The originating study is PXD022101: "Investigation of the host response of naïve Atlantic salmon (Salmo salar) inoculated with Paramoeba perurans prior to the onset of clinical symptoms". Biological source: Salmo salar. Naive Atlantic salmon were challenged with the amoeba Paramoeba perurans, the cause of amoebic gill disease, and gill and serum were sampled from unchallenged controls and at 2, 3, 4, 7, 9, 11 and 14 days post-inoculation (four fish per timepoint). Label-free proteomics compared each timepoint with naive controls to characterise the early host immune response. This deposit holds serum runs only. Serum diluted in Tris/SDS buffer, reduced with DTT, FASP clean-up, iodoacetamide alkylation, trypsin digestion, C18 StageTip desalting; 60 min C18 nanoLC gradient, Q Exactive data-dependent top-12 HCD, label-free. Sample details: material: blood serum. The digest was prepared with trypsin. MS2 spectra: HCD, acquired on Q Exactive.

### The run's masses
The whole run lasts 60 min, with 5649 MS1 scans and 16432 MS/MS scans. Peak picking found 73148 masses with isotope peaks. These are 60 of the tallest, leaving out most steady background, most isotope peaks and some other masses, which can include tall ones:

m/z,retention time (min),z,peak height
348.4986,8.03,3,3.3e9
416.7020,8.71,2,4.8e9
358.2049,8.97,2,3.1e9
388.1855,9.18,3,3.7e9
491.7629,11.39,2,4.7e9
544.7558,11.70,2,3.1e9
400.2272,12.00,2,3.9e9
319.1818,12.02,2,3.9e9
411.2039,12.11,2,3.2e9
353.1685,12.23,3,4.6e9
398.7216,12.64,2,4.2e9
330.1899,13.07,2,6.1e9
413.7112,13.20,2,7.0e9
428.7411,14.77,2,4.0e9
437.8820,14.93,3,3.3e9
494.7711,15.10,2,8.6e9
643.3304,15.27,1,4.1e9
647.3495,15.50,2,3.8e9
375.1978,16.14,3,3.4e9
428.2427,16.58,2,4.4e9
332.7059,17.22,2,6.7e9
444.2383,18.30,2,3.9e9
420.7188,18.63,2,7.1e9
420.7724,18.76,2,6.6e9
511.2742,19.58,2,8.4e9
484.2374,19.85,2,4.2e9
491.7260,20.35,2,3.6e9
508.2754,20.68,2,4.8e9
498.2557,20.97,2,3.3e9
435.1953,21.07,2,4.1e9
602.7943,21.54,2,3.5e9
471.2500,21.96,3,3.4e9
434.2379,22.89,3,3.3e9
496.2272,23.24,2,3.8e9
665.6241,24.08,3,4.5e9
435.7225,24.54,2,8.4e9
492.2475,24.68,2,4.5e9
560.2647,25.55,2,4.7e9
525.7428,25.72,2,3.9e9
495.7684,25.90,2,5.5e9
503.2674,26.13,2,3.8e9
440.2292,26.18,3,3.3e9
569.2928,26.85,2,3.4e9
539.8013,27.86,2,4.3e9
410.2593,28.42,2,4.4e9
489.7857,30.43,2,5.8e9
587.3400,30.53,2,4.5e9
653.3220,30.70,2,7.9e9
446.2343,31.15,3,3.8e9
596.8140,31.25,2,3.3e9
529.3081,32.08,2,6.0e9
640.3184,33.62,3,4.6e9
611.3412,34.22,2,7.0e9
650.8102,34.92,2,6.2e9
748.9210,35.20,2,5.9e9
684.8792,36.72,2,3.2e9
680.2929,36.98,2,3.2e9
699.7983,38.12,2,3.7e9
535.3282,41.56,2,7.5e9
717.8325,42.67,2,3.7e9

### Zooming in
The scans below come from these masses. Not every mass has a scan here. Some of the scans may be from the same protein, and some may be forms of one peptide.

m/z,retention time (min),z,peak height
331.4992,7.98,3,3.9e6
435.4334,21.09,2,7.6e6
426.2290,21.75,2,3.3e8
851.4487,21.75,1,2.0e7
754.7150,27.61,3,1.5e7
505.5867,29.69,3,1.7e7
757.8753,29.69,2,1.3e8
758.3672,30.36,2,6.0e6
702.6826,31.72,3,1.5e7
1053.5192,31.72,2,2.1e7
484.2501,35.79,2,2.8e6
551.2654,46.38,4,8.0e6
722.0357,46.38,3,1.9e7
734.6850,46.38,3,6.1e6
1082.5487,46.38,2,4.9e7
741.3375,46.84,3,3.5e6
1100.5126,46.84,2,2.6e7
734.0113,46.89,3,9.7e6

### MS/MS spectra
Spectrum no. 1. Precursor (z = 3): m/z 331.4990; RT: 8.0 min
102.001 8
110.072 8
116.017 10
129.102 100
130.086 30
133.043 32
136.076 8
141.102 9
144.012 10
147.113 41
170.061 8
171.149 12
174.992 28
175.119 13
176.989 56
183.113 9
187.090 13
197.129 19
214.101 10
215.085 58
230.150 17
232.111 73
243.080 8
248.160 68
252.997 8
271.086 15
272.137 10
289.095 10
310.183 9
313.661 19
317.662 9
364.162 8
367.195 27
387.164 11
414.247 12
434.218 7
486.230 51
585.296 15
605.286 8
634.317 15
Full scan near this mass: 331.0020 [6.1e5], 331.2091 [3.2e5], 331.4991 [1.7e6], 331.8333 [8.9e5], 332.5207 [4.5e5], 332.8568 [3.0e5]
Peptide call: C(cam)VVDRDTK (prob. 0.99)
Protein: Coagulation factor VIIi (f7i, A0ABM3D8P3)
Ion assignments: y1-18 129.102 | y1-17 130.086 | a1 133.043 | y1 147.113 | y2-18 230.150 | a2 232.111 | y2 248.160 | y5^2 317.662 | b6-18^2 364.162 | y6^2 367.195 | int DRD 387.164 | int VDRD 486.230 | y5 634.317

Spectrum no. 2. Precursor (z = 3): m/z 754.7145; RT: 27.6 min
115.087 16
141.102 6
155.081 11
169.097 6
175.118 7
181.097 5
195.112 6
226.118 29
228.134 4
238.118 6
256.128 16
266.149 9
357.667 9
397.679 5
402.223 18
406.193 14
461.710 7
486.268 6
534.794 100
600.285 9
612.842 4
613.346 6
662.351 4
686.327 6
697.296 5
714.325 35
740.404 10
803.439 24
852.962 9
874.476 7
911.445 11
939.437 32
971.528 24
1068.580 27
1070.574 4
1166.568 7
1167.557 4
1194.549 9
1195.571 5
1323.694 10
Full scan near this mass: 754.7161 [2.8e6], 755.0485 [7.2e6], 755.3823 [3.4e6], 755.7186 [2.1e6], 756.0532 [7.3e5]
Peptide call: RTNGGNNPQPGTPPAPSSPFLR (prob. 0.90)
Protein: Coagulation factor VIIi (f7i, A0ABM3D8P3)
Ion assignments: int PA-28 141.102 | int PG 155.081 | int PA 169.097 | y1 175.118 | int PP 195.112 | int PQ 226.118 | int PGT-18 238.118 | int PGT 256.128 | int PPA 266.149 | b7^2 357.667 | b8-17^2 397.679 | y7^2 402.223 | b8^2 406.193 | b9-17^2 461.710 | y9^2 486.268 | y10^2 534.794 | b6 600.285 | y13^2 662.351 | b14-17^2 686.327 | b7-17 697.296 | b7 714.325 | y7 803.439 | y8 874.476 | a9 911.445 | b9 939.437 | y9 971.528 | y10 1068.580 | a12 1166.568 | b12 1194.549 | y13 1323.694

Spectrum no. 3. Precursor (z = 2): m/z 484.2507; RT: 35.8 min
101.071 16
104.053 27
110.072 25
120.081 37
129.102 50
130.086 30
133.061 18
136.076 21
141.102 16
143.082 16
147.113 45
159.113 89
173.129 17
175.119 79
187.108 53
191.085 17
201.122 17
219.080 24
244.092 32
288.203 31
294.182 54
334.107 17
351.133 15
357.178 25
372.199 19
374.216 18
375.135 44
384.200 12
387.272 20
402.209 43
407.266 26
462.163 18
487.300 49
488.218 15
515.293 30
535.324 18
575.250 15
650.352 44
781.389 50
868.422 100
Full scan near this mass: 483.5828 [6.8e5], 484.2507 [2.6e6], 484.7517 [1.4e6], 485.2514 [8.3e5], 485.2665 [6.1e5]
Peptide call: VSMDQLFK (prob. 0.99)
Protein: Peroxiredoxin-5 (LOC106563481, A0A1S3L0Y0)
Ion assignments: Imm-Q 101.071 | Imm-M 104.053 | Imm-F 120.081 | y1-18 129.102 | y1-17 130.086 | y1 147.113 | a2 159.113 | b2 187.108 | int SM-28 191.085 | int SM 219.080 | int DQ 244.092 | y2 294.182 | int SMD 334.107 | int DQL 357.178 | int MDQ 375.135 | y3 407.266 | int SMDQ 462.163 | int MDQL 488.218 | y4 535.324 | y5 650.352 | y6 781.389 | y7 868.422

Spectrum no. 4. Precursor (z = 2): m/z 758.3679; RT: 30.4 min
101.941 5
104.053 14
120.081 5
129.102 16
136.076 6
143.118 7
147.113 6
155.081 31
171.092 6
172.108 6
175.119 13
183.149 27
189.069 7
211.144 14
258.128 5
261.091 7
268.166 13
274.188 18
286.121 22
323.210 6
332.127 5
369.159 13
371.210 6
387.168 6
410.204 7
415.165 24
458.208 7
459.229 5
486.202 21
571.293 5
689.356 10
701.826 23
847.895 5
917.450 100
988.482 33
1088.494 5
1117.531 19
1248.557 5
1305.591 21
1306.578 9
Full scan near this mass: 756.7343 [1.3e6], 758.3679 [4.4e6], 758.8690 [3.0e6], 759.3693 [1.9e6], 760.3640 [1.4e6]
Peptide call: IPGMEAPMSQAQ(deam)VR (prob. 0.60); alternatively IPGMEAPMSQ(deam)AQVR (prob. 0.35)
Protein: Coagulation factor VIIi (f7i, A0ABM3D8P3)
Ion assignments, assuming the first: Imm-M 104.053 | int PG 155.081 | y1 175.119 | a2 183.149 | int GM 189.069 | b2 211.144 | int ME 261.091 | b3 268.166 | y2 274.188 | int PGM 286.121 | int MEA 332.127 | int APMS 387.168 | int PGME 415.165 | y8^2 459.229 | int PGMEA 486.202 | y6 689.356 | y13^2 701.826 | y8 917.450 | y9 988.482 | y10 1117.531 | y12 1305.591

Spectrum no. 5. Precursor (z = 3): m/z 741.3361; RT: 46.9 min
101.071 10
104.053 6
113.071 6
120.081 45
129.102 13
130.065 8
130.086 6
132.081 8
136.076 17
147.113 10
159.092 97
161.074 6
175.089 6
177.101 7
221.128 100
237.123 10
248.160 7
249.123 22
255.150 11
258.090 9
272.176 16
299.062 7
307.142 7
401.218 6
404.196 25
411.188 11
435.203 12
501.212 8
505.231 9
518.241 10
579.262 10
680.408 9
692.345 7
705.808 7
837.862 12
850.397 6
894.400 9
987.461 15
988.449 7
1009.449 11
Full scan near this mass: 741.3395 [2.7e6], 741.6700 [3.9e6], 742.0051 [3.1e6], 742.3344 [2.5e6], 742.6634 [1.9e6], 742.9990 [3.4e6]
Peptide call: unidentified

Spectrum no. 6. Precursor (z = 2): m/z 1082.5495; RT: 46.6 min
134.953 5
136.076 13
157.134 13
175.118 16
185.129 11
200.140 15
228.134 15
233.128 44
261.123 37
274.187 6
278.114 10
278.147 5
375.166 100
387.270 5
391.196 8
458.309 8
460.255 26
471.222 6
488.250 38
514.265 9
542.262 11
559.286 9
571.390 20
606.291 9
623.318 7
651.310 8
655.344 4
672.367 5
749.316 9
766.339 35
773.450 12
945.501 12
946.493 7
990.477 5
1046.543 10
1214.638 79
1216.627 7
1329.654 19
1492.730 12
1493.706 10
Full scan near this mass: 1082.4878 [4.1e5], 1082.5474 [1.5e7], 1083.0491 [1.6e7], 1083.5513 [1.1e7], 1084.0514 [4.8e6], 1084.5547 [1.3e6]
Peptide call: AIPYNLYDPATGDSDIALVR (prob. 0.99)
Protein: Coagulation factor VIIi (f7i, A0ABM3D8P3)
Ion assignments: Imm-Y 136.076 | a2 157.134 | y1 175.118 | b2 185.129 | y2 274.187 | int PYN 375.166 | y3 387.270 | int YNL 391.196 | y4 458.309 | int IPYN 488.250 | b5-17 542.262 | b5 559.286 | y5 571.390 | int PYNLY 651.310 | b6-17 655.344 | b6 672.367 | int PYNLYD 766.339 | y7 773.450 | y9 945.501 | y18^2 990.477 | y10 1046.543 | y12 1214.638 | y13 1329.654 | y14 1492.730

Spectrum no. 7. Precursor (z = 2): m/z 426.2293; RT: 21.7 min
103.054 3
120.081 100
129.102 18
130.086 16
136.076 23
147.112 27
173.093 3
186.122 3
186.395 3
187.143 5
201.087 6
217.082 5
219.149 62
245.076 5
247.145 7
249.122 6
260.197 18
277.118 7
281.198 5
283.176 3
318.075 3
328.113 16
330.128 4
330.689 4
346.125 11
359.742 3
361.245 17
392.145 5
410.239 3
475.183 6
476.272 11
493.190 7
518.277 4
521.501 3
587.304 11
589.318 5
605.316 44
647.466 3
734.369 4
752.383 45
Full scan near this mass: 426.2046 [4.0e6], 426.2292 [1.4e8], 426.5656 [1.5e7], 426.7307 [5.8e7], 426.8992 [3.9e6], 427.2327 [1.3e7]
Peptide call: VFEDTLK (prob. 0.99)
Protein: Coagulation factor VIIi (f7i, A0ABM3D8P3)
Ion assignments: Imm-F 120.081 | y1-18 129.102 | y1-17 130.086 | y1 147.112 | int DT 217.082 | a2 219.149 | int ED 245.076 | b2 247.145 | int FE-28 249.122 | y2 260.197 | int FE 277.118 | int EDT-18 328.113 | int EDT 346.125 | y3 361.245 | int FED 392.145 | y4 476.272 | int FEDT 493.190 | y5-18 587.304 | y5 605.316 | y6-18 734.369 | y6 752.383

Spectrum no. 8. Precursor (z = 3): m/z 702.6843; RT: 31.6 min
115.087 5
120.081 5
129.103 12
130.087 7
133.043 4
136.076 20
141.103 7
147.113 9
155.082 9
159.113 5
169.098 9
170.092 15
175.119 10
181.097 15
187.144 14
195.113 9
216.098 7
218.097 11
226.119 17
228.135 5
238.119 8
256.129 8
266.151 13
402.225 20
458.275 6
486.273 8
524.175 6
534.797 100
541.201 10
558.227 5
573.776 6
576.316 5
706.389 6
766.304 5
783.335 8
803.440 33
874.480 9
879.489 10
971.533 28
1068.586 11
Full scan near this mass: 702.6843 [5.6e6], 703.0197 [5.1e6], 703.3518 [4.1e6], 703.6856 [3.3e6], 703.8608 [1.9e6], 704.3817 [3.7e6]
Relative to scan 2, the neutral mass is about 156.09 Da lighter. Shared peaks include that scan's y1, y7, y7^2, y8, y9, y9^2, y10 and y10^2. Moved by the same mass: scan 2's b7 to 558.227 (b6 here), b9 to 783.335 (b8 here).
Peptide call: TNGGNNPQPGTPPAPSSPFLR (prob. 0.90)
Protein: Coagulation factor VIIi (f7i, A0ABM3D8P3)
Ion assignments: Imm-F 120.081 | int PA-28 141.103 | int PG 155.082 | int PA 169.098 | y1 175.119 | int PP 195.113 | b2 216.098 | int PQ 226.119 | int PGT-18 238.119 | int PGT 256.129 | int PPA 266.151 | y7^2 402.225 | y9^2 486.273 | y10^2 534.797 | b6-17 541.201 | b6 558.227 | y11-18^2 576.316 | y6 706.389 | b8 783.335 | y7 803.440 | y8 874.480 | y9 971.533 | y10 1068.586

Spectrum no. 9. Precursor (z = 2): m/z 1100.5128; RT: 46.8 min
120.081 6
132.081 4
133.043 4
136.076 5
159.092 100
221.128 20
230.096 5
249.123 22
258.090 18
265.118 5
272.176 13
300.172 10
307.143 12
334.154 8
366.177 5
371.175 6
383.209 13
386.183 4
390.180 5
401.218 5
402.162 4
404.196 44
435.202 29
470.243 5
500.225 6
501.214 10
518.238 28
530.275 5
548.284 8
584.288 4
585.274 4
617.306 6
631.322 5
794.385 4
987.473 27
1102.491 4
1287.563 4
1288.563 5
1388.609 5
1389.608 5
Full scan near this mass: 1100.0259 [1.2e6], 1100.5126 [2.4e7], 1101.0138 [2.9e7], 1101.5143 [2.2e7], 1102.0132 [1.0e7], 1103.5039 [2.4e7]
Peptide call: TFWLTYTGQDPC(cam)LVNPC(cam)K (prob. 0.99)
Protein: Coagulation factor VIIi (f7i, A0ABM3D8P3)
Ion assignments: Imm-F 120.081 | Imm-C(cam) 133.043 | Imm-Y 136.076 | Imm-W 159.092 | a2 221.128 | int PC(cam)-28 230.096 | b2 249.123 | int PC(cam) 258.090 | int TY 265.118 | int WL-28 272.176 | int WL 300.172 | y2 307.143 | int FW 334.154 | int PC(cam)L 371.175 | int WLT-18 383.209 | y3-18 386.183 | int WLT 401.218 | int TGQD 402.162 | y3 404.196 | b3 435.202 | int PC(cam)LV 470.243 | y4-18 500.225 | y4-17 501.214 | y4 518.238 | b4-18 530.275 | b4 548.284 | int PC(cam)LVN 584.288 | y5 617.306 | b5-18 631.322 | b6-18 794.385 | y8 987.473 | y9 1102.491

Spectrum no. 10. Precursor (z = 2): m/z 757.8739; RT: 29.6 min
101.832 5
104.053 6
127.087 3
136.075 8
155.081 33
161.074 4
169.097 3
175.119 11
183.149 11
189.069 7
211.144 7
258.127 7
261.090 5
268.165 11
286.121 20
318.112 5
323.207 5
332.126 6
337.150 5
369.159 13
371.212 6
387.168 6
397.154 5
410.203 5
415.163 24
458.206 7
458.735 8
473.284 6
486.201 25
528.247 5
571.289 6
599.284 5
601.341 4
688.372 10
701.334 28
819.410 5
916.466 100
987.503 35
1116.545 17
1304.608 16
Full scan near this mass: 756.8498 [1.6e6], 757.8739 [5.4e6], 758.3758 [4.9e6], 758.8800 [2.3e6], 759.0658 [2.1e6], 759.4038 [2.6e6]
Peptide call: IPGMEAPMSQAQVR (prob. 0.99)
Protein: Coagulation factor VIIi (f7i, A0ABM3D8P3)
Ion assignments: Imm-M 104.053 | int PG-28 127.087 | int PG 155.081 | int GM-28 161.074 | int AP 169.097 | y1 175.119 | a2 183.149 | int GM 189.069 | b2 211.144 | int ME 261.090 | b3 268.165 | int PGM 286.121 | int GME 318.112 | int MEA 332.126 | int APMS 387.168 | int PGME 415.163 | y8^2 458.735 | y4 473.284 | int PGMEA 486.201 | b5 528.247 | a6 571.289 | b6 599.284 | y5 601.341 | y6 688.372 | y13^2 701.334 | y7 819.410 | y8 916.466 | y9 987.503 | y10 1116.545 | y12 1304.608

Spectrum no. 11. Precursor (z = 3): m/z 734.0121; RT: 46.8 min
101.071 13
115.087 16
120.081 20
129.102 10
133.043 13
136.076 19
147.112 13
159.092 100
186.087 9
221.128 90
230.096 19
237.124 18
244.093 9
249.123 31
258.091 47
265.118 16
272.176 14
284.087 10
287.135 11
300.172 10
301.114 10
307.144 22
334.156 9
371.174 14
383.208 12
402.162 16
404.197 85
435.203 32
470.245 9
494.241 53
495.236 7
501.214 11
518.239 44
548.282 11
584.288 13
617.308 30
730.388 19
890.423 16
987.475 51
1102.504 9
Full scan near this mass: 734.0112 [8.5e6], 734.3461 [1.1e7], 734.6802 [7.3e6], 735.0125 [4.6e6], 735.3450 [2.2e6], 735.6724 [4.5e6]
The same neutral mass as scan 9, in a different charge state and at about the same time. The peaks in common include scan 9's b3, b4, y2, y3, y4, y5, y8 and y9.
Peptide call: TFWLTYTGQDPC(cam)LVNPC(cam)K (prob. 0.99)
Protein: Coagulation factor VIIi (f7i, A0ABM3D8P3)
Ion assignments: Imm-Q 101.071 | Imm-F 120.081 | y1-18 129.102 | Imm-C(cam) 133.043 | Imm-Y 136.076 | y1 147.112 | Imm-W 159.092 | int GQ 186.087 | a2 221.128 | int PC(cam)-28 230.096 | int TY-28 237.124 | int QD 244.093 | b2 249.123 | int PC(cam) 258.091 | int TY 265.118 | int WL-28 272.176 | int TGQ 287.135 | int WL 300.172 | int GQD 301.114 | y2 307.144 | int FW 334.156 | int PC(cam)L 371.174 | int TGQD 402.162 | y3 404.197 | b3 435.203 | int PC(cam)LV 470.245 | y8^2 494.241 | y4-17 501.214 | y4 518.239 | b4 548.282 | int PC(cam)LVN 584.288 | y5 617.308 | y6 730.388 | y7 890.423 | y8 987.475 | y9 1102.504

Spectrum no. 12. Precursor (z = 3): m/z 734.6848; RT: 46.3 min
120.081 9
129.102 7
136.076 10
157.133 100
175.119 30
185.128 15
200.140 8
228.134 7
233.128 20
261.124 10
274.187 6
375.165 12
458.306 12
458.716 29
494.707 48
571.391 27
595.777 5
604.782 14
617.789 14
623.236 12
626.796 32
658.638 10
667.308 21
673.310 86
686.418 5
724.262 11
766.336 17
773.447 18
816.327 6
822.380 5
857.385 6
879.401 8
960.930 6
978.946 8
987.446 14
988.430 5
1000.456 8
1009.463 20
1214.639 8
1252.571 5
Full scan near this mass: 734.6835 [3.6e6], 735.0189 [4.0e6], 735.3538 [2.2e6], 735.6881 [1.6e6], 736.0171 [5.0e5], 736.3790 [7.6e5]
Relative to scan 6, this peptide measures about 37.95 Da heavier. Recurring here: scan 6's b2, y1, y2, y4, y5, y7 and y12. Shifted by that mass, divided by the ion's charge: scan 6's y18^2 to 1009.463.
Peptide call: AIPYNLYDPATGDSDIALVR plus a calcium ion in place of two protons (+37.947 Da), site not determined (prob. 0.90)
Protein: Coagulation factor VIIi (f7i, A0ABM3D8P3)
Ion assignments: Imm-Y 136.076 | a2 157.133 | y1 175.119 | b2 185.128 | int NL-28 200.140 | int NL 228.134 | int PY-28 233.128 | int PY 261.124 | y2 274.187 | int PYN 375.165 | y4 458.306 | y5 571.391 | y18^3 673.310 | y6 686.418 | y7 773.447 | y15^2 822.380 | y16^2 879.401 | y17^2 960.930 | y18-18^2 1000.456 | y18^2 1009.463 | y12 1214.639

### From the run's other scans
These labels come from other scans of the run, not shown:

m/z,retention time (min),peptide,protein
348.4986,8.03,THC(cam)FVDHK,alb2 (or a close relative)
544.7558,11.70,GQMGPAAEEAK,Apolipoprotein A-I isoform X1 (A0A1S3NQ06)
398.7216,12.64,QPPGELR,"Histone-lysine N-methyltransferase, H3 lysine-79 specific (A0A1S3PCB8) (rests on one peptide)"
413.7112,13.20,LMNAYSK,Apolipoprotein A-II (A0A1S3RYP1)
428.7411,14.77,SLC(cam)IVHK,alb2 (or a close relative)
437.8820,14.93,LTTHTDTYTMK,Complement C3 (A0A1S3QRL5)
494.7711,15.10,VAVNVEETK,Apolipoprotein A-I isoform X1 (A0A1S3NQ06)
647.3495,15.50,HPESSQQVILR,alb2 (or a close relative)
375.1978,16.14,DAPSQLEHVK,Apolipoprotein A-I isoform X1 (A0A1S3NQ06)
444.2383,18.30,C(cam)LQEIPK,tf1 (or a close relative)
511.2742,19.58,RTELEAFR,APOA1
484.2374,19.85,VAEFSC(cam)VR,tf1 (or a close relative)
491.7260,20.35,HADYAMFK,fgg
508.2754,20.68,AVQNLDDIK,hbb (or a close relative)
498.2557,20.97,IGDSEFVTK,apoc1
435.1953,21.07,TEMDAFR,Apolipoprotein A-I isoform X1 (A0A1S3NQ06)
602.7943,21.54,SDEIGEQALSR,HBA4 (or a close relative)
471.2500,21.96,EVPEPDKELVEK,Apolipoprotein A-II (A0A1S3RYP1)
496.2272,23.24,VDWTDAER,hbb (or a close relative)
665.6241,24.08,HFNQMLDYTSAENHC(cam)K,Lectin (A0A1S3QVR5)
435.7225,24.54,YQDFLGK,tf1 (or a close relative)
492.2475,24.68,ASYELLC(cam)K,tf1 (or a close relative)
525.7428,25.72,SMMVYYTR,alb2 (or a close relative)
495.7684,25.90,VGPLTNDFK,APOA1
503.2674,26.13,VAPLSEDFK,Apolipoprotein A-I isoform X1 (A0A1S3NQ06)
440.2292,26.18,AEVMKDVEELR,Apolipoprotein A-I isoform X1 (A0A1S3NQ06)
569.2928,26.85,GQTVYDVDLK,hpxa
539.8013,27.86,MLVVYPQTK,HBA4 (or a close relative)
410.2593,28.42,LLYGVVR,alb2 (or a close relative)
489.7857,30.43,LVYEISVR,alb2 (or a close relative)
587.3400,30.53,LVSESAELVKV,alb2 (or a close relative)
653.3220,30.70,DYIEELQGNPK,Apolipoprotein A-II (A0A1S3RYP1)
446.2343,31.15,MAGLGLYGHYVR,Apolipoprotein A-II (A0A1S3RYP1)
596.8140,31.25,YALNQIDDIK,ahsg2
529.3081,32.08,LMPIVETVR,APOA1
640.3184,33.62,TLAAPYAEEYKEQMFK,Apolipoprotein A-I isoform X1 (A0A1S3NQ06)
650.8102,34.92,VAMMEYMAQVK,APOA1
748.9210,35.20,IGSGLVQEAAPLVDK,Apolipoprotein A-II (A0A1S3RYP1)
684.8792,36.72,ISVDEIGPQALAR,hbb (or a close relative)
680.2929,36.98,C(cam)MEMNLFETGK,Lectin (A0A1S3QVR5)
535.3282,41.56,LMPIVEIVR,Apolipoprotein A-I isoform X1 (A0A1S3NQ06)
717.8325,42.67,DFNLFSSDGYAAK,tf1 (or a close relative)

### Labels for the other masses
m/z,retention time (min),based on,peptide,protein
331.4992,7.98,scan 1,C(cam)VVDRDTK,f7i
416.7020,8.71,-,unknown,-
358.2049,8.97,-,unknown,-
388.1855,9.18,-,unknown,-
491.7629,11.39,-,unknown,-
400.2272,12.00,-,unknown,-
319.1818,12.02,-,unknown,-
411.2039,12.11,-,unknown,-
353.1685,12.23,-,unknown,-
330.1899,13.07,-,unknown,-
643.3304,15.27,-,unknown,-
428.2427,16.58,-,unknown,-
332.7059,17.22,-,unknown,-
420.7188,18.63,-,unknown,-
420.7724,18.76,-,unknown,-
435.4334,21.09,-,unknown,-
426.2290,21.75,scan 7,VFEDTLK,f7i
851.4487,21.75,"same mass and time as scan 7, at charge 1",VFEDTLK,f7i
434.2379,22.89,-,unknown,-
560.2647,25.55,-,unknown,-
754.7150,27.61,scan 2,RTNGGNNPQPGTPPAPSSPFLR,f7i
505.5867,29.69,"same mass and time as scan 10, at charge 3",IPGMEAPMSQAQVR,f7i
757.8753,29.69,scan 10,IPGMEAPMSQAQVR,f7i
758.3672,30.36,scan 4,IPGMEAPMSQAQ(deam)VR (site uncertain),f7i
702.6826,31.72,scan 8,TNGGNNPQPGTPPAPSSPFLR,f7i
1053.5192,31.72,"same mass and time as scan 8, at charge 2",TNGGNNPQPGTPPAPSSPFLR,f7i
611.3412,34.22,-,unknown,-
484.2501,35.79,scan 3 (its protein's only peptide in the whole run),VSMDQLFK,Peroxiredoxin-5 (A0A1S3L0Y0) (rests on one peptide)
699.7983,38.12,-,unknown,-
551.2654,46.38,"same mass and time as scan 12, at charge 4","AIPYNLYDPATGDSDIALVR, carrying a calcium ion in place of two protons (+37.947 Da) at an undetermined site",f7i
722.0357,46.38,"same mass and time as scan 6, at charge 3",AIPYNLYDPATGDSDIALVR,f7i
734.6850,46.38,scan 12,"AIPYNLYDPATGDSDIALVR and a calcium ion in place of two protons (+37.947 Da), position not fixed by the fragments",f7i
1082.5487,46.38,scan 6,AIPYNLYDPATGDSDIALVR,f7i
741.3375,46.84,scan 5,unknown,-
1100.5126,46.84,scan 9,TFWLTYTGQDPC(cam)LVNPC(cam)K,f7i
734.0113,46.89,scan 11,TFWLTYTGQDPC(cam)LVNPC(cam)K,f7i

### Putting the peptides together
- Scans 1, 2, 4, 6, 7, 8, 9, 10, 11 and 12: 7 peptides of Coagulation factor VIIi (f7i, A0ABM3D8P3). These scans cover residues 76-93, 121-127, 174-187, 229-236, 262-281 and 321-342 of its 480 residues.